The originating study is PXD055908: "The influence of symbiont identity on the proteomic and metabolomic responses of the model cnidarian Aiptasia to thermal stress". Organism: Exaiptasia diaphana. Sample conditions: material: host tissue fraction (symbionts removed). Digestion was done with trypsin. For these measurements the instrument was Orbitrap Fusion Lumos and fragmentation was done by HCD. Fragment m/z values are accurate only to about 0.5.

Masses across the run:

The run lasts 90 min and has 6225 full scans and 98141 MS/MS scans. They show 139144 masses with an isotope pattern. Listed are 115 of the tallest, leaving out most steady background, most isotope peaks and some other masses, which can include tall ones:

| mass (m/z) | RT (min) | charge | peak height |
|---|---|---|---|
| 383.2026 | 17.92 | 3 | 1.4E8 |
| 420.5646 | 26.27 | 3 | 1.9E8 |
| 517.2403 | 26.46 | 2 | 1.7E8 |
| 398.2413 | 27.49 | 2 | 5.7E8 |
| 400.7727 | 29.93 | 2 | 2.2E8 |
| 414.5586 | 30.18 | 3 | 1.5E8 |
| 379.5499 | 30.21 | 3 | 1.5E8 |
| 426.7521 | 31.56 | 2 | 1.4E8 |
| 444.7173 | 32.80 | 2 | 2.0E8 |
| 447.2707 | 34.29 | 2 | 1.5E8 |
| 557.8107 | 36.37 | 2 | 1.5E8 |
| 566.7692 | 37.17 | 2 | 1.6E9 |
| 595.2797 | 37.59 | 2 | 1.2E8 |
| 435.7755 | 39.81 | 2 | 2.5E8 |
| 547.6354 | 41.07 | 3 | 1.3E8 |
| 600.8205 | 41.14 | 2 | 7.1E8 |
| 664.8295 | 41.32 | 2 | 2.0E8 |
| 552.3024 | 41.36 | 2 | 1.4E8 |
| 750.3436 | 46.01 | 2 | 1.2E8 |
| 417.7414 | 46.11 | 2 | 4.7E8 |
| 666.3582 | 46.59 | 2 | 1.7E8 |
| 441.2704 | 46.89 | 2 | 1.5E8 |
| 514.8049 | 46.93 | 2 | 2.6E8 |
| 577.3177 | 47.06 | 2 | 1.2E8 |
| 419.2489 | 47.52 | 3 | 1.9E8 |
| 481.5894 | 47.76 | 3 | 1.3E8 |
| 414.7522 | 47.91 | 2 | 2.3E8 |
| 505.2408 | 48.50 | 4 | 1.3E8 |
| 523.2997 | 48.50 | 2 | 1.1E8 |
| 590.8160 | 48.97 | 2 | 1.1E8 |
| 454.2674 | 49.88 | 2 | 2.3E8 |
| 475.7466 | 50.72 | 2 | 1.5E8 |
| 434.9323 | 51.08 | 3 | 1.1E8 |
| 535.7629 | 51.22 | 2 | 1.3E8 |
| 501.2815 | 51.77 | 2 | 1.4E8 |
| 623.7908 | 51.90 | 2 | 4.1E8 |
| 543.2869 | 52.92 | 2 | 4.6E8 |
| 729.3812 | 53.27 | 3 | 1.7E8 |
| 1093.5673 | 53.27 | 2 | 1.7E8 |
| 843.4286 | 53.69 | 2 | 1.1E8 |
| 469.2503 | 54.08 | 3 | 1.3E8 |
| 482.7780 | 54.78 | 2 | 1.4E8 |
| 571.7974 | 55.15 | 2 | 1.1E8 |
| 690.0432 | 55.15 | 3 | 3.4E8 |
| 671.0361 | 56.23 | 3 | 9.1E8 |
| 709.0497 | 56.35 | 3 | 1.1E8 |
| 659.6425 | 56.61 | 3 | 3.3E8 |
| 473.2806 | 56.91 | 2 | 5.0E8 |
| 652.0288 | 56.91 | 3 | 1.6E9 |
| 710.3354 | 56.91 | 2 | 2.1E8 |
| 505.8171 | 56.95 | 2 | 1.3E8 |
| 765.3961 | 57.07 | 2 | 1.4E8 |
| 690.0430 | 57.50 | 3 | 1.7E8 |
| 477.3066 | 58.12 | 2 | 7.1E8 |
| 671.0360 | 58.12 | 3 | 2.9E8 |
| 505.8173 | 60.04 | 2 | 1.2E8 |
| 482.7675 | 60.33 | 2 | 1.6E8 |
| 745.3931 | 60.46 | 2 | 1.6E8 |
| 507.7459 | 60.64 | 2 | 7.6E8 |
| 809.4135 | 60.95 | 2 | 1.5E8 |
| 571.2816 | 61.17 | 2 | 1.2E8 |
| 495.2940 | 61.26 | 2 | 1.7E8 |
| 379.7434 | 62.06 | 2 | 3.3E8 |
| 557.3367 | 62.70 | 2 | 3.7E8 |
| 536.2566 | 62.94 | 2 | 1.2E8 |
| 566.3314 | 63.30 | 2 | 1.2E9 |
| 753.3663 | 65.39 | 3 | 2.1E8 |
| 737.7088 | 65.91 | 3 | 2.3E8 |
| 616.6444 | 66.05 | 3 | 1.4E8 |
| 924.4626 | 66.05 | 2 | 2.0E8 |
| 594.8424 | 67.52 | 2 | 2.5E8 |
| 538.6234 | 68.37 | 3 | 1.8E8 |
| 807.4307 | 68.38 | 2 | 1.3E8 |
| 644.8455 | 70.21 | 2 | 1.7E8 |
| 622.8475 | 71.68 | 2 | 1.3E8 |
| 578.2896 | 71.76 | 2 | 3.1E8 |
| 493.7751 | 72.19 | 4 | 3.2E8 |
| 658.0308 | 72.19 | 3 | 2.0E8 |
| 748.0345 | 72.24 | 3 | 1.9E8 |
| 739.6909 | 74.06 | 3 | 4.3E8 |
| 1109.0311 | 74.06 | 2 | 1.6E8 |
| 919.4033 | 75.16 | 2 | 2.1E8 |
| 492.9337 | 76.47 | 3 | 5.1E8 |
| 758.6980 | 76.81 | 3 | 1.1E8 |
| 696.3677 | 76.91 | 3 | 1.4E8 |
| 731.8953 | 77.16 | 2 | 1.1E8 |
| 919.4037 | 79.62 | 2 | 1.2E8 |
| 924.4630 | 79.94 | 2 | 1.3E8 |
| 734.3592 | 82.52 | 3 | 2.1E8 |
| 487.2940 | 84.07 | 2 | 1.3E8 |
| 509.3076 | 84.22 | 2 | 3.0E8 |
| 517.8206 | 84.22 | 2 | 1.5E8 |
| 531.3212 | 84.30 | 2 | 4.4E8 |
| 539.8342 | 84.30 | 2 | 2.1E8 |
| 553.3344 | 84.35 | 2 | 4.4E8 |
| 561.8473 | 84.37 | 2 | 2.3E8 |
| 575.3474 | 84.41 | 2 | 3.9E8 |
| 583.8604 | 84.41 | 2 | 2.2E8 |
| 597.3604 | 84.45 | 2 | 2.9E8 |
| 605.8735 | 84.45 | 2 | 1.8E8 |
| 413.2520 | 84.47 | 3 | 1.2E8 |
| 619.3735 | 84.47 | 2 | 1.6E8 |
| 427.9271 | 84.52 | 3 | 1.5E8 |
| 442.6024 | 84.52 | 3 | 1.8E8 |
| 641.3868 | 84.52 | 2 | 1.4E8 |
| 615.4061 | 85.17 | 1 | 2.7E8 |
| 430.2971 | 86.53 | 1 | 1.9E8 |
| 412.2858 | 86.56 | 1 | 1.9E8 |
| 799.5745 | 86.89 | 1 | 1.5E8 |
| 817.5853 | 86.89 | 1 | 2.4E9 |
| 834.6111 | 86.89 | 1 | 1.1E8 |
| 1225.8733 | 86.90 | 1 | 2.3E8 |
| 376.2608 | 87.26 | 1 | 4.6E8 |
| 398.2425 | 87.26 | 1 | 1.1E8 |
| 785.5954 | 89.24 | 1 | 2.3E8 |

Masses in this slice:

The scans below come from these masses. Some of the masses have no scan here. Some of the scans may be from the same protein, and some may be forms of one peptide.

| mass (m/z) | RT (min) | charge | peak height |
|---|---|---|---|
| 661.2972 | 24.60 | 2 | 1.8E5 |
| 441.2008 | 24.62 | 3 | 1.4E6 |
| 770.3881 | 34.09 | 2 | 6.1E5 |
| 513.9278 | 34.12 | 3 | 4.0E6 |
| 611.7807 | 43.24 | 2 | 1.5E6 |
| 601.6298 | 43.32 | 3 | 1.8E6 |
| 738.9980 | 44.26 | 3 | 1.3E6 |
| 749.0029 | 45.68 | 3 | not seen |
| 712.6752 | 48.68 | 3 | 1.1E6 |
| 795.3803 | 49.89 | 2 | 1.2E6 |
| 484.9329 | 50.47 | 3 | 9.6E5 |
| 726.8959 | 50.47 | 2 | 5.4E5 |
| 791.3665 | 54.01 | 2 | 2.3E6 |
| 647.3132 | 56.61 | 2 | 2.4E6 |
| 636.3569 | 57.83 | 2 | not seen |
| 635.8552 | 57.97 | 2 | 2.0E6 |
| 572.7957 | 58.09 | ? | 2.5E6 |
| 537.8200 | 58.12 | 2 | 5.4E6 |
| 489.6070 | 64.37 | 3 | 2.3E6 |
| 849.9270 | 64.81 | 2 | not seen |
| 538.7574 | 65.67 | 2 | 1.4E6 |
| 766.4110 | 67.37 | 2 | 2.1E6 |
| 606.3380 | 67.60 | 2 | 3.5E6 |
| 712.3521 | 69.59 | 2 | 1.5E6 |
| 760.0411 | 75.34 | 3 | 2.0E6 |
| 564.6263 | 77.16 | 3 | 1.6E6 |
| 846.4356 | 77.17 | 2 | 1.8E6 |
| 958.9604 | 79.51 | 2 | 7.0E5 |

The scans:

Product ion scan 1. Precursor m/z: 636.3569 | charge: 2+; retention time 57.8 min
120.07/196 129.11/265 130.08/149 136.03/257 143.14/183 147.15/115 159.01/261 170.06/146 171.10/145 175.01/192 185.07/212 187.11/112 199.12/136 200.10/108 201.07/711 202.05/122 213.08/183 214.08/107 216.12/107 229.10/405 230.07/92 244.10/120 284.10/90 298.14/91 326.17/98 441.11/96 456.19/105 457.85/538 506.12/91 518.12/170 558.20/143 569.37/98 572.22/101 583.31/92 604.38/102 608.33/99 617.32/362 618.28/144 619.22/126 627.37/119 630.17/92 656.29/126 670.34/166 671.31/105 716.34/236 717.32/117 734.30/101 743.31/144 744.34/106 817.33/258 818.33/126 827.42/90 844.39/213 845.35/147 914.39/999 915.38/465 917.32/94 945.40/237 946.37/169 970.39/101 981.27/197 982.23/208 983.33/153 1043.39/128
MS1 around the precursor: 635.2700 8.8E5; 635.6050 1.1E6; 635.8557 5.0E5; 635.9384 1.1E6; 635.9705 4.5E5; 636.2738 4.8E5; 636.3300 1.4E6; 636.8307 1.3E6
Annotation: y1+ at 175.01, y4+ at 456.19, y6+ at 656.29, y7+ at 743.31, y8+ at 844.39, y9+ at 945.40, b2+ at 213.08, b3+ at 326.17, y8-NH3+ at 827.42, a2+ at 185.07, a3+ at 298.14, y8+ isotope at 845.35, y9+ isotope at 946.37
Peptide candidates: {"DPLTTSVTPALR at M+1": "90%"}

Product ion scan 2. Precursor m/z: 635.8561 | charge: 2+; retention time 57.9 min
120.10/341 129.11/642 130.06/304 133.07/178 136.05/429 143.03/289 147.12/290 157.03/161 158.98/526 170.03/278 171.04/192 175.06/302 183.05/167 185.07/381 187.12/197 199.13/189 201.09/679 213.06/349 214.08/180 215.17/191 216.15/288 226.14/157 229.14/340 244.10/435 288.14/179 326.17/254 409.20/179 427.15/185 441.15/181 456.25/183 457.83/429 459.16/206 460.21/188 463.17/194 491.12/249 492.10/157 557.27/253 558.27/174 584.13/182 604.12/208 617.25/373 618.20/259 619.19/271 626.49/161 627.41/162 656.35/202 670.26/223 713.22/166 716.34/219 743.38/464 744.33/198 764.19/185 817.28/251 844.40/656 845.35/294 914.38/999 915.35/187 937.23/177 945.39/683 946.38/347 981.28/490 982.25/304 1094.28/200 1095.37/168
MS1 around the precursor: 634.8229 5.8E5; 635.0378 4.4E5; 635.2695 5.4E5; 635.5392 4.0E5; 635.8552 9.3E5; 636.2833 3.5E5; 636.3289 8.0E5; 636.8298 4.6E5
Annotation: y1+ at 175.06, y2+ at 288.14, y4+ at 456.25, y5+ at 557.27, y6+ at 656.35, y7+ at 743.38, y8+ at 844.40, y9+ at 945.39, b2+ at 213.06, b3+ at 326.17, b4+ at 427.15, y1-H2O+ at 157.03, b4-H2O+ at 409.20, a2+ at 185.07, y7+ isotope at 744.33, y8+ isotope at 845.35, y9+ isotope at 946.38
Peptide candidates: {"DPLTTSVTPALR": "99%"}

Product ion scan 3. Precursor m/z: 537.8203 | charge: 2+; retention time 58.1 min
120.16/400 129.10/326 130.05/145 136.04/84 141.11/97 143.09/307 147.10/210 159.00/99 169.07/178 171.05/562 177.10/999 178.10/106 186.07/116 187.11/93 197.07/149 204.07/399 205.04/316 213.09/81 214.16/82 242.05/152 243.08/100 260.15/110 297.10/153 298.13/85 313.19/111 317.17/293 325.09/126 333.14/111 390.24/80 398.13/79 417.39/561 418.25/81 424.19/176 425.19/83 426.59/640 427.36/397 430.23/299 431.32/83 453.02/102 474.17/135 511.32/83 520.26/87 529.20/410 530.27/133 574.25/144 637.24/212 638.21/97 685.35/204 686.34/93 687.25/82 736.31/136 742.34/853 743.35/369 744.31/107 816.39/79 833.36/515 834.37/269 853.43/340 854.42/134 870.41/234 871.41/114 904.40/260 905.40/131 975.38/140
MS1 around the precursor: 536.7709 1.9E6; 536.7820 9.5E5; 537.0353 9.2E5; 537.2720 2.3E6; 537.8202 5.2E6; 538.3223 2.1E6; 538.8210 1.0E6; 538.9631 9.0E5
Annotation: y1+ at 147.10, y2+ at 204.07, y3+ at 317.17, y4+ at 430.23, y7+ at 685.35, y8+ at 742.34, y9+ at 870.41, b3+ at 333.14, b4+ at 390.24, y1-H2O+ at 129.10, y2-H2O+ at 186.07, a2+ at 177.10, b9-H2O+ or y9-NH3+ at 853.43, imm(F) at 120.16, y4+ isotope at 431.32, y7+ isotope at 686.34, y8+ isotope at 743.35
Peptide candidates: {"GFQGGVVLLGK": "99%"}

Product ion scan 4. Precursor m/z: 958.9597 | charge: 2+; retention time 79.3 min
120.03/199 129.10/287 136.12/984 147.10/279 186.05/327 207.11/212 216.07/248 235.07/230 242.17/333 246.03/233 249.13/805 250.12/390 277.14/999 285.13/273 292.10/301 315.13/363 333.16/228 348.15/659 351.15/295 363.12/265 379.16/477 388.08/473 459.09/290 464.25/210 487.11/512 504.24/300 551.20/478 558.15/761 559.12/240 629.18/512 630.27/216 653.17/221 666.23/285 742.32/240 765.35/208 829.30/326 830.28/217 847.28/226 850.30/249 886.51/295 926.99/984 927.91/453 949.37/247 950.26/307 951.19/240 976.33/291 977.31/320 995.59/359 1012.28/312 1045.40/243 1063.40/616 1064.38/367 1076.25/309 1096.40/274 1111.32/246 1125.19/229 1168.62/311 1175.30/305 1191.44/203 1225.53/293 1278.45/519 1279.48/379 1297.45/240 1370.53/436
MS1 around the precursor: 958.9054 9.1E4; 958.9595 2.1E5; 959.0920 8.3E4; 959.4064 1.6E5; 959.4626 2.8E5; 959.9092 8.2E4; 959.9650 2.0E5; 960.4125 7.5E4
Annotation: y1+ at 147.10, y3+ at 351.15, y4+ at 464.25, y5+ at 551.20, y6+ at 666.23, y7+ at 829.30, y8+ at 976.33, y9+ at 1063.40, y10+ at 1191.44, y11+ at 1278.45, b2+ at 277.14, b3+ at 348.15, y1-H2O+ at 129.10, y3-H2O+ at 333.16, y9-H2O+ at 1045.40, a2+ at 249.13, imm(F) at 120.03, y7+ isotope at 830.28, y9+ isotope at 1064.38, y11+ isotope at 1279.48
Peptide candidates: {"YLAYQSQSFYDSLGFK": "99%"}

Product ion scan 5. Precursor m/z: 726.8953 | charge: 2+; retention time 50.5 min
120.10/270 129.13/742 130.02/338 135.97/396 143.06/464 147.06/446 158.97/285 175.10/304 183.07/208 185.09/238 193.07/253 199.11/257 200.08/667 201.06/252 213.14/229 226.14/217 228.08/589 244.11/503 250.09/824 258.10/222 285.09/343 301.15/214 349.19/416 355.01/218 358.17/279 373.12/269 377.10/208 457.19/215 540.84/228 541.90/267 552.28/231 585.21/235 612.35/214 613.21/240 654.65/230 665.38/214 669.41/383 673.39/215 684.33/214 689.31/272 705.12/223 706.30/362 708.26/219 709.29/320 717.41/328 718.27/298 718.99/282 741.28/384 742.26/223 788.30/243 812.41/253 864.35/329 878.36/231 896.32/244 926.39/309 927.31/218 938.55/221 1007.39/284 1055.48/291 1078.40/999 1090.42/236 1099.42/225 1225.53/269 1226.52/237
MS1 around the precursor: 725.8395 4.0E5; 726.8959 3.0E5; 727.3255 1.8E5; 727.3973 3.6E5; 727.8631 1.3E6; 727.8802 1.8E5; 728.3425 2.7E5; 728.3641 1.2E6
Annotation: y1+ at 147.06, y2+ at 244.11, y3+ at 358.17, y4+ at 457.19, y5+ at 585.21, y6+ at 684.33, y7+ at 741.28, y8+ at 812.41, y9+ at 926.39, y10+ at 1055.48, y12+ at 1225.53, b2+ at 228.08, b3+ at 285.09, y1-H2O+ at 129.13, y2-H2O+ at 226.14, a2+ at 200.08, a6+ or y12++ at 613.21, y7+ isotope at 742.26, y9+ isotope at 927.31, y12+ isotope at 1226.52
Peptide candidates: {"NLGLENAGVQVNPK": "99%"}

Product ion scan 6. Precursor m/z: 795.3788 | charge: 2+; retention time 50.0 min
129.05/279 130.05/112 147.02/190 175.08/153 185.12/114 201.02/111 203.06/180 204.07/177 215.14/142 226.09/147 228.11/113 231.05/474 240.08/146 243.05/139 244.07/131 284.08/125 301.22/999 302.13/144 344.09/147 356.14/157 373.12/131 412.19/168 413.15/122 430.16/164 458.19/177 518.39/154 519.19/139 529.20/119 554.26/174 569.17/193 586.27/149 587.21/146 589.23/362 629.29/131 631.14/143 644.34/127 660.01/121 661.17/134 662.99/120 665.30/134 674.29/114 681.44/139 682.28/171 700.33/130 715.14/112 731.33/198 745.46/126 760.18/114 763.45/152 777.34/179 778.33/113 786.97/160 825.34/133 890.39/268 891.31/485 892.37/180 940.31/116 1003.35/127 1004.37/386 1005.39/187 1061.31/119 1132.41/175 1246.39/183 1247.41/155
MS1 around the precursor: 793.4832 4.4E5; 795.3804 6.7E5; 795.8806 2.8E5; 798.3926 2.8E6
Annotation: y1+ at 147.02, y2+ at 204.07, y3+ at 301.22, y4+ at 430.16, y5+ at 529.20, y6+ at 644.34, y7+ at 731.33, y8+ at 891.31, y9+ at 1004.37, y10+ at 1132.41, y11+ at 1246.39, b2+ at 231.05, b3+ at 344.09, b4+ at 458.19, b5+ at 586.27, b9+ at 1061.31, y1-H2O+ at 129.05, y3-NH3+ at 284.08, y4-H2O+ at 412.19, b5-NH3+ at 569.17, b6-NH3+ at 682.28, a2+ at 203.06, y8+ isotope at 892.37, y9+ isotope at 1005.39, y11+ isotope at 1247.41
Peptide candidates: {"TEINQLC[Carbamidomethyl]SDVEPGK": "99%"}

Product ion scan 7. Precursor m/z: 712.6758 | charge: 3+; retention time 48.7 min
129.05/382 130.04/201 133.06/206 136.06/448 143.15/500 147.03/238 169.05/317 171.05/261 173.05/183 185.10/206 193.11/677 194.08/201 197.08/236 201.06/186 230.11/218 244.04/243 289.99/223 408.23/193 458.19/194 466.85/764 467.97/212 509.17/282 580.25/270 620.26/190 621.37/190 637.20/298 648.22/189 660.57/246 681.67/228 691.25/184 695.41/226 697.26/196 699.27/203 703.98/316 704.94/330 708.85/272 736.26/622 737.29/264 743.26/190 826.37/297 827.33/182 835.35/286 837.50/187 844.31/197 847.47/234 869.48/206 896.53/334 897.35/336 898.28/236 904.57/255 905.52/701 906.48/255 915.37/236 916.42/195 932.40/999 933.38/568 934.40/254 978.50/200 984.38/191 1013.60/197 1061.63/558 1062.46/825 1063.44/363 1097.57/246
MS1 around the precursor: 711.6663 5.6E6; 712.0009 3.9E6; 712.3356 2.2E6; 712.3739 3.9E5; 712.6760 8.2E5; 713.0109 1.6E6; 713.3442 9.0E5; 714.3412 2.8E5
Annotation: y1+ at 147.03, y3+ at 408.23, y4+ at 509.17, y5+ at 637.20, y6+ at 736.26, y7+ at 835.35, y8+ at 932.40, y8++ at 466.85, y12++ at 697.26, b5+ at 580.25, b6+ at 743.26, b7+ at 844.31, b8++ at 458.19, y1-H2O+ at 129.05, y2-NH3+ at 289.99, b8-H2O+ at 897.35, a2+ at 201.06, b7-H2O+ or y14-H2O++ at 826.37, b8+ or b16++ at 915.37, imm(Y) at 136.06, y6+ isotope at 737.29, b8-H2O+ isotope at 898.28, y8+ isotope at 933.38
Peptide candidates: {"IDHTLYTAC[Carbamidomethyl]EPVVQTTC[Carbamidomethyl]K": "99%"}

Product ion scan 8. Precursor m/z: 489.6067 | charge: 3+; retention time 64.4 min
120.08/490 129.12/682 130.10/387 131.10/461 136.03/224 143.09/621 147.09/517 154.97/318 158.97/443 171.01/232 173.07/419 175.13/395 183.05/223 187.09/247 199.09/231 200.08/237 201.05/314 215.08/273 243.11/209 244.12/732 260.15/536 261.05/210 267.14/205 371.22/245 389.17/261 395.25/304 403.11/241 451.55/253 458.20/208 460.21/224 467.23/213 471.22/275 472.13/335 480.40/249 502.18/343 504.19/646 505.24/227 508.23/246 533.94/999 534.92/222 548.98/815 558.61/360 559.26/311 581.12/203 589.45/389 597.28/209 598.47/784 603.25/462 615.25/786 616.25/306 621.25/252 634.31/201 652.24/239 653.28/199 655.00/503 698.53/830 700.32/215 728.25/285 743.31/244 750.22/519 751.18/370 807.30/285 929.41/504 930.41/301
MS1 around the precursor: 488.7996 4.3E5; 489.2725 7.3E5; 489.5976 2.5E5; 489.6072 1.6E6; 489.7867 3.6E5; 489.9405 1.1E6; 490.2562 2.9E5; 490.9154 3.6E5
Annotation: y1+ at 147.09, y2+ at 260.15, y3+ at 389.17, y4+ at 502.18, y5+ at 615.25, y6+ at 743.31, y7+ at 929.41, y8++ at 533.94, y9++ at 598.47, y10++ at 655.00, y11++ at 698.53, y2-NH3+ at 243.11, y3-H2O+ at 371.22, y5-H2O+ at 597.28, a3+ at 244.12, b11-NH3++ or b11-H2O++ at 652.24, y5+ isotope at 616.25, y7+ isotope at 930.41
Peptide candidates: {"ASIEHWQLIELK": "99%"}

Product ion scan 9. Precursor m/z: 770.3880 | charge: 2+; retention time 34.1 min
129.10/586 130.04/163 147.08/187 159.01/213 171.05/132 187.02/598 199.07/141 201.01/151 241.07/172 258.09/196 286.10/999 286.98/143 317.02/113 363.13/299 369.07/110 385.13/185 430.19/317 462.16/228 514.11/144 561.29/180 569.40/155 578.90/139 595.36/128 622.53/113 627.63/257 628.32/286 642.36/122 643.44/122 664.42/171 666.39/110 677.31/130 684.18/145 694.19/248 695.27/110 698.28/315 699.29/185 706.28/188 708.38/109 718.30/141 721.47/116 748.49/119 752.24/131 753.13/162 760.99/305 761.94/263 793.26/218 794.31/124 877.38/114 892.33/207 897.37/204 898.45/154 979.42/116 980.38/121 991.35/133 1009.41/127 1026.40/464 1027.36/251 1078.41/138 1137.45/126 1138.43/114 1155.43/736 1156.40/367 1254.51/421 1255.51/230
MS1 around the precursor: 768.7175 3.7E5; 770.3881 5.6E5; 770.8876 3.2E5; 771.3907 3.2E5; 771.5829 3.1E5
Annotation: y1+ at 147.08, y3+ at 363.13, y4+ at 462.16, y5+ at 561.29, y6+ at 698.28, y8+ at 897.37, y9+ at 1026.40, y10+ at 1155.43, y11+ at 1254.51, y12++ at 677.31, b2+ at 187.02, b3+ at 286.10, b4+ at 385.13, b5+ at 514.11, b9+ at 979.42, b10+ at 1078.41, y1-H2O+ at 129.10, y9-NH3+ at 1009.41, y10-H2O+ at 1137.45, a2+ at 159.01, a3+ or y2-H2O+ at 258.09, precursor-H2O++ at 760.99, y6+ isotope at 699.29, y9+ isotope at 1027.36, y10+ isotope at 1156.40, y11+ isotope at 1255.51
Peptide candidates: {"DAVVEEQAHVVSEK": "99%"}

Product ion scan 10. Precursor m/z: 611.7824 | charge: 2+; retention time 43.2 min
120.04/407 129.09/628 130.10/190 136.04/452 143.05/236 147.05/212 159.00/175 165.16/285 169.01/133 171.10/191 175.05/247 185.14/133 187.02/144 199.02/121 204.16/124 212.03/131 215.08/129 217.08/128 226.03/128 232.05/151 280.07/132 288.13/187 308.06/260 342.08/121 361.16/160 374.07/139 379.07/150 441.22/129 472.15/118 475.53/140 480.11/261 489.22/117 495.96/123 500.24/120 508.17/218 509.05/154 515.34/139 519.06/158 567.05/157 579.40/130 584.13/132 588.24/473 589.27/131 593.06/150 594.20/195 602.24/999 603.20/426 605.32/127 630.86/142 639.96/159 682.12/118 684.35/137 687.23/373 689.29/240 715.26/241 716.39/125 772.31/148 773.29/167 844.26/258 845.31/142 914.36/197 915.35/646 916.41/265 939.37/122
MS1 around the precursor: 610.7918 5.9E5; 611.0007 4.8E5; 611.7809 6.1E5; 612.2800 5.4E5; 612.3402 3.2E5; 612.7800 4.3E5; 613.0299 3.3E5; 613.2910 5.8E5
Annotation: y1+ at 175.05, y2+ at 232.05, y3+ at 361.16, y6+ at 602.24, y7+ at 715.26, y9+ at 915.35, b2+ at 308.06, b3+ at 379.07, b4+ at 508.17, y2-NH3+ at 215.08, a2+ at 280.07, a4+ at 480.11, y8+ or b8-H2O+ at 844.26, y7+ isotope at 716.39, y9+ isotope at 916.41
Peptide candidates: {"FC[Carbamidomethyl]AEIPSGEGR": "99%"}

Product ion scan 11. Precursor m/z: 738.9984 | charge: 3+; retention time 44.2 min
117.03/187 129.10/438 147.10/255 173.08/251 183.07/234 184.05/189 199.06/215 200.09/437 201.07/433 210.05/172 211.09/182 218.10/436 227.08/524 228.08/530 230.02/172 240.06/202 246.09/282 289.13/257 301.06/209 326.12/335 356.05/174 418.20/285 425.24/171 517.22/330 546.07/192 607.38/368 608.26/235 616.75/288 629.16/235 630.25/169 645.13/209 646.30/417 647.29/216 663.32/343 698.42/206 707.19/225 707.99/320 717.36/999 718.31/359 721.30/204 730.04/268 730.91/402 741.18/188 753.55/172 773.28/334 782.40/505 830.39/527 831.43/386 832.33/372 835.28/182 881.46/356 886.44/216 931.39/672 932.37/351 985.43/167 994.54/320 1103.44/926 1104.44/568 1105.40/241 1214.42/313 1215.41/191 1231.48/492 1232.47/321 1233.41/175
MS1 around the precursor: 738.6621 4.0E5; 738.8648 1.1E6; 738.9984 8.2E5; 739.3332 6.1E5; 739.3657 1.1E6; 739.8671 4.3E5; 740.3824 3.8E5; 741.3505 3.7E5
Annotation: y1+ at 147.10, y5+ at 645.13, y6+ at 773.28, y7+ at 886.44, y13++ at 782.40, y15++ at 881.46, y17++ at 994.54, y17+++ at 663.32, b2+ at 228.08, y1-H2O+ at 129.10, y12-H2O++ at 730.04, y17-H2O++ at 985.43, b2-H2O+ at 210.05, b2-NH3+ at 211.09, b7-H2O+ at 721.30, a2+ at 200.09
Peptide candidates: {"INPEVVSGC[Carbamidomethyl]EDEIQNHC[Carbamidomethyl]SK": "99%"}

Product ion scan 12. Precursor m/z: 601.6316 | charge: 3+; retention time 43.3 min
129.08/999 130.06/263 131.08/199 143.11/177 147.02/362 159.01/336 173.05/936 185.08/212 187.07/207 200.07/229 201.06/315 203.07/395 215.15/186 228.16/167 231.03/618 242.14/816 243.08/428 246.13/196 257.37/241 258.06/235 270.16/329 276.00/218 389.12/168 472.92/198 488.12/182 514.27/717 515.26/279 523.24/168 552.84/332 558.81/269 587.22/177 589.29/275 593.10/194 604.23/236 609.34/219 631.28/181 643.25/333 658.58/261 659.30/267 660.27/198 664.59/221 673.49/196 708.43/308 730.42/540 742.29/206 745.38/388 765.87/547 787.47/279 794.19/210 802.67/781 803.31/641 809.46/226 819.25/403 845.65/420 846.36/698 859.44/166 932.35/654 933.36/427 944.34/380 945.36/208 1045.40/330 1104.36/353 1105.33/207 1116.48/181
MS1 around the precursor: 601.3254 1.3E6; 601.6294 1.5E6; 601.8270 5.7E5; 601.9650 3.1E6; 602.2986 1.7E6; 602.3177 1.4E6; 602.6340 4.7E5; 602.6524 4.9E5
Against scan 6, the neutral mass is about 213.13 Da heavier. Shared peaks include scan 6's b2+. Moved by the same mass: scan 6's y3+ to 514.27 (y5+ here), y4+ to 643.25 (y6+ here), y5+ to 742.29 (y7+ here), y7+ to 944.34 (y9+ here), y8+ to 1104.36 (y10+ here).
Annotation: y5+ at 514.27, y6+ at 643.25, y7+ at 742.29, y9+ at 944.34, y9++ at 472.92, y10+ at 1104.36, y10++ at 552.84, y11++ at 609.34, y12++ at 673.49, y13++ at 730.42, b2+ at 231.03, b7+ at 859.44, a2+ at 203.07, y5+ isotope at 515.26, y9+ isotope at 945.36, y10+ isotope at 1105.33
Peptide candidates: {"TEINQLC[Carbamidomethyl]SDVEPGKGR": "99%"}

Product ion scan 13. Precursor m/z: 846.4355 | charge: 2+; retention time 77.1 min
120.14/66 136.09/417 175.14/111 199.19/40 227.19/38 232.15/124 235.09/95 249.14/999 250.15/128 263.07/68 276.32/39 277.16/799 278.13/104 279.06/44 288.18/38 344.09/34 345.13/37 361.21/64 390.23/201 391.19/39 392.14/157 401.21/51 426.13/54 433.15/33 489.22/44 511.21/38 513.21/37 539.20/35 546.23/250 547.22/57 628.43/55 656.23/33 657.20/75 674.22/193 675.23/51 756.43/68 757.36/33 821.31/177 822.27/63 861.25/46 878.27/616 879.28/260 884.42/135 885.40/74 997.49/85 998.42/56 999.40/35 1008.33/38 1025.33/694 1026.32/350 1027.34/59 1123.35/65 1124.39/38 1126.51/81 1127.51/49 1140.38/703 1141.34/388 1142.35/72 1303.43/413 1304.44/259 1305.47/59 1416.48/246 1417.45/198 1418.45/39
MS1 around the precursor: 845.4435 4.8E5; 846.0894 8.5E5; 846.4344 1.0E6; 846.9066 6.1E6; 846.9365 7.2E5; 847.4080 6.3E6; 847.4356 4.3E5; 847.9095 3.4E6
Annotation: y1+ at 175.14, y2+ at 288.18, y3+ at 401.21, y6+ at 756.43, y7+ at 884.42, y8+ at 997.49, y9+ at 1126.51, b2+ at 263.07, a2+ at 235.09, imm(F) at 120.14, y6+ isotope at 757.36, y7+ isotope at 885.40, y8+ isotope at 998.42, y9+ isotope at 1127.51
Peptide candidates: {"DFSSEEIQQNLLIR": "90%"}

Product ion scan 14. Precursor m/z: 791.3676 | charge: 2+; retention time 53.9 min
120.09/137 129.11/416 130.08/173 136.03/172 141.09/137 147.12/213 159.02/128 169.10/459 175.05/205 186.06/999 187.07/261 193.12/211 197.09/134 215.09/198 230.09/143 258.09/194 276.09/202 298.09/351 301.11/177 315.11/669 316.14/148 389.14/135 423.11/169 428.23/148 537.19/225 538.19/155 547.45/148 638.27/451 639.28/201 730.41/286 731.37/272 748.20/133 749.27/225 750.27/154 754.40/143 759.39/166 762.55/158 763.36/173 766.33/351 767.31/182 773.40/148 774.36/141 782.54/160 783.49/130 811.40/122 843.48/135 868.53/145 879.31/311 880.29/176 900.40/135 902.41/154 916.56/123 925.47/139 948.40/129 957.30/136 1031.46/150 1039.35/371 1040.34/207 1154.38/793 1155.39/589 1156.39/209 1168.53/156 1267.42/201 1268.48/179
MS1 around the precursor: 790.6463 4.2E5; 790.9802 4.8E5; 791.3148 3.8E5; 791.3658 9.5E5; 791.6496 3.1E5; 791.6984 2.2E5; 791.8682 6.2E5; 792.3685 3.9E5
Annotation: y1+ at 147.12, y2+ at 276.09, y3+ at 423.11, y4+ at 537.19, y5+ at 638.27, y6+ at 766.33, y7+ at 879.31, y8+ at 1039.35, y9+ at 1154.38, y10+ at 1267.42, b2+ at 186.06, b3+ at 315.11, b4+ at 428.23, y1-H2O+ at 129.11, y2-H2O+ at 258.09, y6-NH3+ at 749.27, b2-NH3+ at 169.10, b3-NH3+ at 298.09, precursor-H2O++ at 782.54, imm(F) at 120.09, y5+ isotope at 639.28, y6+ isotope at 767.31, y7+ isotope at 880.29, y8+ isotope at 1040.34, y9+ isotope at 1155.39, y10+ isotope at 1268.48
Peptide candidates: {"GQEIDC[Carbamidomethyl]LQTNFEK": "99%"}

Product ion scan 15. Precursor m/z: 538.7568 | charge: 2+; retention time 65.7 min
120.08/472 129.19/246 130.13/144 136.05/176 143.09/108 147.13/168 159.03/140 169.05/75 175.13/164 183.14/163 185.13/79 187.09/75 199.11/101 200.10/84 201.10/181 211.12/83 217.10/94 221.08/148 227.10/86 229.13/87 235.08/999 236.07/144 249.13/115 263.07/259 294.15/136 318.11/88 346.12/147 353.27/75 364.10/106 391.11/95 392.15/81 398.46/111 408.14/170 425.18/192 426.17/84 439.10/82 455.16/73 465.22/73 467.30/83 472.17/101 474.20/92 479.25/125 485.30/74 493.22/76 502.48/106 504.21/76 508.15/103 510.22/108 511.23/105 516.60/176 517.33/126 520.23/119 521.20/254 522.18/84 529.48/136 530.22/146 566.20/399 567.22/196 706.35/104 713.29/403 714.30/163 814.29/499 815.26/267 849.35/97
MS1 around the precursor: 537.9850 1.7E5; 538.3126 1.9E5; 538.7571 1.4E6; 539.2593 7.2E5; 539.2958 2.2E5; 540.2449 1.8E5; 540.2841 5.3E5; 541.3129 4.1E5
Annotation: y1+ at 147.13, y2+ at 294.15, y3+ at 408.14, y4+ at 479.25, y5+ at 566.20, y6+ at 713.29, y7+ at 814.29, b2+ at 263.07, b3+ at 364.10, y3-NH3+ at 391.11, b3-H2O+ at 346.12, b4-H2O+ at 493.22, a2+ at 235.08, imm(F) at 120.08, y5+ isotope at 567.22, y6+ isotope at 714.30, y7+ isotope at 815.26
Peptide candidates: {"DFTFSANFK": "99%"}

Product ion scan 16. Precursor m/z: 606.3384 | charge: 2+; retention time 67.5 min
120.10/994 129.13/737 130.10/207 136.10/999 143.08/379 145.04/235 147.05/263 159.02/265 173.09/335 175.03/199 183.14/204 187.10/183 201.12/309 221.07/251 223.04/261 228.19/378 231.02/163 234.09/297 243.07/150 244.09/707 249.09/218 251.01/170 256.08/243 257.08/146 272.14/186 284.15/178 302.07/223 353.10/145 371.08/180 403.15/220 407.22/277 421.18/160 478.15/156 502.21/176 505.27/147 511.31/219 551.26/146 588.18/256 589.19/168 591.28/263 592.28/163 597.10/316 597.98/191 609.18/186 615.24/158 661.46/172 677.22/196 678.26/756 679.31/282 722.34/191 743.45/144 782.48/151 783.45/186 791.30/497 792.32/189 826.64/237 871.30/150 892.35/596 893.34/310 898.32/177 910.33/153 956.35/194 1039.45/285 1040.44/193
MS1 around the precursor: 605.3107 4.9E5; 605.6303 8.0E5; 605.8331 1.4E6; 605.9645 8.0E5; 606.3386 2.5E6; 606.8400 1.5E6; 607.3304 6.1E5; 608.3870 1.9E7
Annotation: y1+ at 147.05, y2+ at 244.09, y3+ at 407.22, y4+ at 478.15, y5+ at 591.28, y6+ at 678.26, y7+ at 791.30, y8+ at 892.35, y9+ at 1039.45, b2+ at 173.09, b4+ at 421.18, y1-H2O+ at 129.13, b3-H2O+ at 302.07, b4-H2O+ at 403.15, a2+ at 145.04, precursor-H2O++ at 597.10, imm(F) at 120.10, imm(Y) at 136.10, y6+ isotope at 679.31, y7+ isotope at 792.32, y8+ isotope at 893.34, y9+ isotope at 1040.44
Peptide candidates: {"ATFTISLAYPK": "99%"}

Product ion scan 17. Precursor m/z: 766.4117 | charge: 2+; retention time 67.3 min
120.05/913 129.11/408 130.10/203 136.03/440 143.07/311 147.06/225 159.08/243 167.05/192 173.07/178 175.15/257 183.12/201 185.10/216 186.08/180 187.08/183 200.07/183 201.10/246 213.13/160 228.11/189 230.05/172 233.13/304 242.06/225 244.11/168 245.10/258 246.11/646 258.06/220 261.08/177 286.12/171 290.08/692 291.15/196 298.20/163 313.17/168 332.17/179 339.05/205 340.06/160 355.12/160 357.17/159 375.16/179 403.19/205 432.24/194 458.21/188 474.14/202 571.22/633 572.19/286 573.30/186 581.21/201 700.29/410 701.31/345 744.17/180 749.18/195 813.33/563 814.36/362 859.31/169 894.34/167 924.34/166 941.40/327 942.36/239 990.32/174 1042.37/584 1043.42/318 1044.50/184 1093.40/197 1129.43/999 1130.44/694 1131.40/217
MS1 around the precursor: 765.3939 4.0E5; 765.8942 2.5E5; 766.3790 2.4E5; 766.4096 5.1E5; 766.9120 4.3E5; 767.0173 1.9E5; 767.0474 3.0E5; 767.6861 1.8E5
Annotation: y1+ at 175.15, y2+ at 246.11, y4+ at 474.14, y5+ at 571.22, y6+ at 700.29, y7+ at 813.33, y8+ at 941.40, y9+ at 1042.37, y10+ at 1129.43, b2+ at 143.07, b3+ at 290.08, b4+ at 403.19, y2-H2O+ at 228.11, a4+ at 375.16, imm(F) at 120.05, y5+ isotope at 572.19, y7+ isotope at 814.36, y8+ isotope at 942.36, y9+ isotope at 1043.42, y10+ isotope at 1130.44
Peptide candidates: {"AAFISTQLEPLDAR": "99%"}

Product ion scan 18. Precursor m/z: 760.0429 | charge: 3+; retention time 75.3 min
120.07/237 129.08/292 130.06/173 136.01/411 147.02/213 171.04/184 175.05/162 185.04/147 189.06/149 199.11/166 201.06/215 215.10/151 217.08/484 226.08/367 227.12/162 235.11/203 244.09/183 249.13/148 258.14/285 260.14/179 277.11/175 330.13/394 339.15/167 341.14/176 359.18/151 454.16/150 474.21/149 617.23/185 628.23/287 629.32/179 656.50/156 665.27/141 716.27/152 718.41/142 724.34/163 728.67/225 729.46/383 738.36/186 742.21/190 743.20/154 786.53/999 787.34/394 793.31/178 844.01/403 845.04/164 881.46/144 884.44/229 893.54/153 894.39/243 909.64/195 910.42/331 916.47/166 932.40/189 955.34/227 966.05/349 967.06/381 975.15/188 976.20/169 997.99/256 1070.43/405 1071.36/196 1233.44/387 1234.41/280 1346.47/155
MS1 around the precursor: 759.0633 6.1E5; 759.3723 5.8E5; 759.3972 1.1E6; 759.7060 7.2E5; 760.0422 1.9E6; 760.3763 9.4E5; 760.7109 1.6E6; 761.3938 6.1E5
Annotation: y1+ at 147.02, y2+ at 260.14, y3+ at 359.18, y4+ at 474.21, y6+ at 724.34, y7+ at 884.44, y8+ at 955.34, y9+ at 1070.43, y10+ at 1233.44, y10++ at 617.23, y11+ at 1346.47, y12++ at 738.36, y13++ at 786.53, y14++ at 844.01, y15++ at 893.54, y16++ at 975.15, b2+ at 217.08, b3+ at 330.13, b8+ at 932.40, y1-H2O+ at 129.08, y3-H2O+ at 341.14, y16-H2O++ at 966.05, a2+ at 189.06, imm(Y) at 136.01, y9+ isotope at 1071.36, y10+ isotope at 1234.41
Peptide candidates: {"TDIYVDPQLYDAC[Carbamidomethyl]HLDVIK": "99%"}

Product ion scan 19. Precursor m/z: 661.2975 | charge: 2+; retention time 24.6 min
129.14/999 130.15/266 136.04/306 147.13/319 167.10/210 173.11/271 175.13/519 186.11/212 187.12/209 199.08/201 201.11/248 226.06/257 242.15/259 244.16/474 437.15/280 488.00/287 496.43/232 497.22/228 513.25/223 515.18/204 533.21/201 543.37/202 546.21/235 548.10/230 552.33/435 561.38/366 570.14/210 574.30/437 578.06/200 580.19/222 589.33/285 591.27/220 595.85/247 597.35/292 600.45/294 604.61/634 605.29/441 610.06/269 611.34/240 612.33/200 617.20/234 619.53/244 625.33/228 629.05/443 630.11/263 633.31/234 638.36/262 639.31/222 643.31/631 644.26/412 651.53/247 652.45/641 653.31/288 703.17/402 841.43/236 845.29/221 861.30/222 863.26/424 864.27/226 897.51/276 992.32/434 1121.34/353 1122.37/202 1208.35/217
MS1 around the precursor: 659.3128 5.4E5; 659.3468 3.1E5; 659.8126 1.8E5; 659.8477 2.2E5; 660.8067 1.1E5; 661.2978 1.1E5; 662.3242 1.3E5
Annotation: y1+ at 175.13, y3+ at 437.15, y4+ at 574.30, y5+ at 703.17, y6+ at 863.26, y7+ at 992.32, y8+ at 1121.34, y8++ at 561.38, y9+ at 1208.35, y9++ at 604.61, b2+ at 201.11, y6-H2O+ at 845.29, a2+ at 173.11, precursor-H2O++ at 652.45, imm(Y) at 136.04, y6+ isotope at 864.27, y8+ isotope at 1122.37
Peptide candidates: {"LSEEC[Carbamidomethyl]EHYVR": "99%"}

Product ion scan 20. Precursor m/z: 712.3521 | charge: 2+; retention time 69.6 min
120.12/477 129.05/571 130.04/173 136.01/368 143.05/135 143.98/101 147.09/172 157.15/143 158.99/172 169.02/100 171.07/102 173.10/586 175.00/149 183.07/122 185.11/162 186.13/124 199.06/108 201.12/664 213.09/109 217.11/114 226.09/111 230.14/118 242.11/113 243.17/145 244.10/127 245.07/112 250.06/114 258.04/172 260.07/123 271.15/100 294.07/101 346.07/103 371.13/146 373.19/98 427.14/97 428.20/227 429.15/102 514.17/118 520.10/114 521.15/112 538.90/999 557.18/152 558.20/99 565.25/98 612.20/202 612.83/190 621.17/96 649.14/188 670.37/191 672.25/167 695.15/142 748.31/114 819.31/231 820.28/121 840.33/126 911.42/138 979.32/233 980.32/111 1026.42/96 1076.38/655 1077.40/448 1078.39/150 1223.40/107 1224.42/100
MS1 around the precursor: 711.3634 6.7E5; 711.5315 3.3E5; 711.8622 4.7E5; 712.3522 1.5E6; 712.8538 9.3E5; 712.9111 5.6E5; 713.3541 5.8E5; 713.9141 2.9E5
Annotation: y1+ at 147.09, y2+ at 260.07, y4+ at 428.20, y5+ at 557.18, y6+ at 672.25, y7+ at 819.31, y8+ at 979.32, y9+ at 1076.38, y9++ at 538.90, y10+ at 1223.40, y10++ at 612.20, b2+ at 201.12, y1-H2O+ at 129.05, y2-H2O+ at 242.11, b2-H2O+ at 183.07, b4-H2O+ at 427.14, a2+ at 173.10, imm(F) at 120.12, y7+ isotope at 820.28, y8+ isotope at 980.32, y9+ isotope at 1077.40, y10+ isotope at 1224.42
Peptide candidates: {"TVFPC[Carbamidomethyl]FDEPALK": "99%"}

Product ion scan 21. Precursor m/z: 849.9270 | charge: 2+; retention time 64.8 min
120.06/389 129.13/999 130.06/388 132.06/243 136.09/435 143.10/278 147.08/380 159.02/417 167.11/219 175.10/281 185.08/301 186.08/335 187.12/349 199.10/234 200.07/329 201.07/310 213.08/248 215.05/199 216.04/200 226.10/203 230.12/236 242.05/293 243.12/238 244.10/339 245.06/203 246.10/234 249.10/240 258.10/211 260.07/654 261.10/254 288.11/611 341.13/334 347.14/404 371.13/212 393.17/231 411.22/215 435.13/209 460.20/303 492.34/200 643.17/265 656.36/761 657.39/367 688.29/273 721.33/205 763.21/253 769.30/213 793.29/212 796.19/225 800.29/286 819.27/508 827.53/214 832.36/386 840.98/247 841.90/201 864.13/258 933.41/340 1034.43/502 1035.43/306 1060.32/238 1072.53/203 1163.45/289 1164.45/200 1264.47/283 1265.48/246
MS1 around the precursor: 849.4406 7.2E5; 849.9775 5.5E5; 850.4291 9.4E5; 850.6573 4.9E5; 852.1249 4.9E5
Annotation: y1+ at 147.08, y2+ at 246.10, y3+ at 347.14, y4+ at 460.20, y6+ at 656.36, y7+ at 819.27, y8+ at 933.41, y9+ at 1034.43, y10+ at 1163.45, y11+ at 1264.47, b2+ at 288.11, b3+ at 435.13, a2+ at 260.07, precursor-H2O++ at 840.98, imm(Y) at 136.09, imm(W) at 159.02, y6+ isotope at 657.39, y9+ isotope at 1035.43, y10+ isotope at 1164.45, y11+ isotope at 1265.48
Peptide candidates: {"TWM[Oxidation]TETNYPVLTVK": "99%"}

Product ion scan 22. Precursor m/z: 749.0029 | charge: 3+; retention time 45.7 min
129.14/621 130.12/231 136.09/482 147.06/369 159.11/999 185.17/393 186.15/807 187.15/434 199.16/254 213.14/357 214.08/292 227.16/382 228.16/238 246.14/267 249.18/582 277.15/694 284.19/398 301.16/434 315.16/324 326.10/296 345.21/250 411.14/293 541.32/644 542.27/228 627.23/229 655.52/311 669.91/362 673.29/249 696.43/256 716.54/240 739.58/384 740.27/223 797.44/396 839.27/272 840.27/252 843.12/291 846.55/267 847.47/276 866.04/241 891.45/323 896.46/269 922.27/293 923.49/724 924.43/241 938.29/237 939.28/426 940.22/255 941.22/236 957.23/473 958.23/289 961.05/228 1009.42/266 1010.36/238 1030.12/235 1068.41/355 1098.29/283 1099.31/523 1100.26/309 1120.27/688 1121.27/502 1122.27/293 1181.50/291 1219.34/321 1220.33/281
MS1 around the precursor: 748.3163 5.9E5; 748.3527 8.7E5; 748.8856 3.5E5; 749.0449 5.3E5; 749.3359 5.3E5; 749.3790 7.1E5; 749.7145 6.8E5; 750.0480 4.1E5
Annotation: y1+ at 147.06, y13++ at 797.44, y15++ at 896.46, y16++ at 961.05, y17++ at 1009.42, b7+ at 739.58, y1-H2O+ at 129.14, y5-H2O+ at 627.23
Peptide candidates: {"INPEVVSSC[Carbamidomethyl]EDEIQNHC[Carbamidomethyl]SK": "90%"}

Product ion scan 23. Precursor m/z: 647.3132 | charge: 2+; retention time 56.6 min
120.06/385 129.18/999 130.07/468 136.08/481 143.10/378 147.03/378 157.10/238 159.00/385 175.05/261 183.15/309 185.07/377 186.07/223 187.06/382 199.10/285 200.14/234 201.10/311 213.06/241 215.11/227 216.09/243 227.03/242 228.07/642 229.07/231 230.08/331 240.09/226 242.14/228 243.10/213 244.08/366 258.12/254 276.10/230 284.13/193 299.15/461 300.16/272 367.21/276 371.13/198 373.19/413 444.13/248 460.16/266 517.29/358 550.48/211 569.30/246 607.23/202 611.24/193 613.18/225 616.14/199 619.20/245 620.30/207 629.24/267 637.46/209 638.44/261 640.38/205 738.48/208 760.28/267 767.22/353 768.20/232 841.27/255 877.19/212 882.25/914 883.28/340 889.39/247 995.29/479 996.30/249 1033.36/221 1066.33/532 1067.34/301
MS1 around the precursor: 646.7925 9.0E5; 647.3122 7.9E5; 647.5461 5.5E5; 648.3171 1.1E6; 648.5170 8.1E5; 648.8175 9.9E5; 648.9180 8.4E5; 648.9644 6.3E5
Annotation: y1+ at 147.03, y2+ at 276.10, y3+ at 373.19, y4+ at 460.16, y5+ at 607.23, y6+ at 767.22, y7+ at 882.25, y8+ at 995.29, y9+ at 1066.33, b2+ at 228.07, b3+ at 299.15, precursor-H2O++ at 638.44, imm(F) at 120.06, y7+ isotope at 883.28, y8+ isotope at 996.30, y9+ isotope at 1067.34
Peptide candidates: {"LNALDC[Carbamidomethyl]FSPEK": "99%"}

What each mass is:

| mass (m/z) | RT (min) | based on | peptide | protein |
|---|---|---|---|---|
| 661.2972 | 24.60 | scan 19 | LSEEC[Carbamidomethyl]EHYVR | Golgi apparatus protein 1 (A0A913YS66) |
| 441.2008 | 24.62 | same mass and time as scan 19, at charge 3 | LSEEC[Carbamidomethyl]EHYVR | Golgi apparatus protein 1 (A0A913YS66) |
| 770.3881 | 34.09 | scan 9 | DAVVEEQAHVVSEK | Golgi apparatus protein 1 (A0A913YS66) |
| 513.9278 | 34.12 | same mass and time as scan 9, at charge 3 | DAVVEEQAHVVSEK | Golgi apparatus protein 1 (A0A913YS66) |
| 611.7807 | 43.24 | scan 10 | FC[Carbamidomethyl]AEIPSGEGR | Golgi apparatus protein 1 (A0A913YS66) |
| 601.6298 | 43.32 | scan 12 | TEINQLC[Carbamidomethyl]SDVEPGKGR | Golgi apparatus protein 1 (A0A913YS66) |
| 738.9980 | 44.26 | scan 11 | INPEVVSGC[Carbamidomethyl]EDEIQNHC[Carbamidomethyl]SK | Golgi apparatus protein 1 (A0A913YS66) |
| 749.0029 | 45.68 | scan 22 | INPEVVSSC[Carbamidomethyl]EDEIQNHC[Carbamidomethyl]SK | a variant or close relative of Golgi apparatus protein 1 (A0A913YS66) |
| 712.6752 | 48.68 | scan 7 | IDHTLYTAC[Carbamidomethyl]EPVVQTTC[Carbamidomethyl]K | Golgi apparatus protein 1 (A0A913YS66) |
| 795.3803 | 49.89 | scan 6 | TEINQLC[Carbamidomethyl]SDVEPGK | Golgi apparatus protein 1 (A0A913YS66) |
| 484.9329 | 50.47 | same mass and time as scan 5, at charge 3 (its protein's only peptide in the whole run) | NLGLENAGVQVNPK | Thioredoxin reductase (A0A913X354) (rests on one peptide) |
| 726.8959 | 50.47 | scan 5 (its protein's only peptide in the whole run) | NLGLENAGVQVNPK | Thioredoxin reductase (A0A913X354) (rests on one peptide) |
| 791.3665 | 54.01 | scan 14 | GQEIDC[Carbamidomethyl]LQTNFEK | Golgi apparatus protein 1 (A0A913YS66) |
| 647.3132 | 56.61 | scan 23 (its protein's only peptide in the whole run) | LNALDC[Carbamidomethyl]FSPEK | Uncharacterized protein (A0A913YRH5) (rests on one peptide) |
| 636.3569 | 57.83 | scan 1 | DPLTTSVTPALR at M+1 | Aminopeptidase (A0A913YS51) |
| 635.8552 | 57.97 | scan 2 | DPLTTSVTPALR | Aminopeptidase (A0A913YS51) |
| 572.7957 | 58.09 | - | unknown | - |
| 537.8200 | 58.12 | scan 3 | GFQGGVVLLGK | Golgi apparatus protein 1 (A0A913YS66) |
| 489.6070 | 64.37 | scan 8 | ASIEHWQLIELK | Golgi apparatus protein 1 (A0A913YS66) |
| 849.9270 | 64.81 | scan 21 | TWM[Oxidation]TETNYPVLTVK | Aminopeptidase (A0A913YS51) |
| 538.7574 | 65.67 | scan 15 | DFTFSANFK | Golgi apparatus protein 1 (A0A913YS66) |
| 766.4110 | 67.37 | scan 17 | AAFISTQLEPLDAR | a variant or close relative of Aminopeptidase (A0A913YS51) |
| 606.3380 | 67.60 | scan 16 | ATFTISLAYPK | Aminopeptidase (A0A913YS51) |
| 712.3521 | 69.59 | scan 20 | TVFPC[Carbamidomethyl]FDEPALK | a variant or close relative of Aminopeptidase (A0A913YS51) |
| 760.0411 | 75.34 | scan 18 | TDIYVDPQLYDAC[Carbamidomethyl]HLDVIK | Golgi apparatus protein 1 (A0A913YS66) |
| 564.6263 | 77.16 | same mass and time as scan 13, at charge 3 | DFSSEEIQQNLLIR | Aminopeptidase (A0A913YS51) |
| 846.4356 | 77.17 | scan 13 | DFSSEEIQQNLLIR | Aminopeptidase (A0A913YS51) |
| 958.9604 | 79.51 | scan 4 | YLAYQSQSFYDSLGFK | Aminopeptidase (A0A913YS51) |

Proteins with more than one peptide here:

- Scans 1, 2, 4, 13, 16, 17, 20 and 21: 7 peptides of Aminopeptidase (A0A913YS51) or of its close relatives.
- Scans 3, 6, 7, 8, 9, 10, 11, 12, 14, 15, 18, 19 and 22: 13 peptides of Golgi apparatus protein 1 (A0A913YS66) or of its close relatives.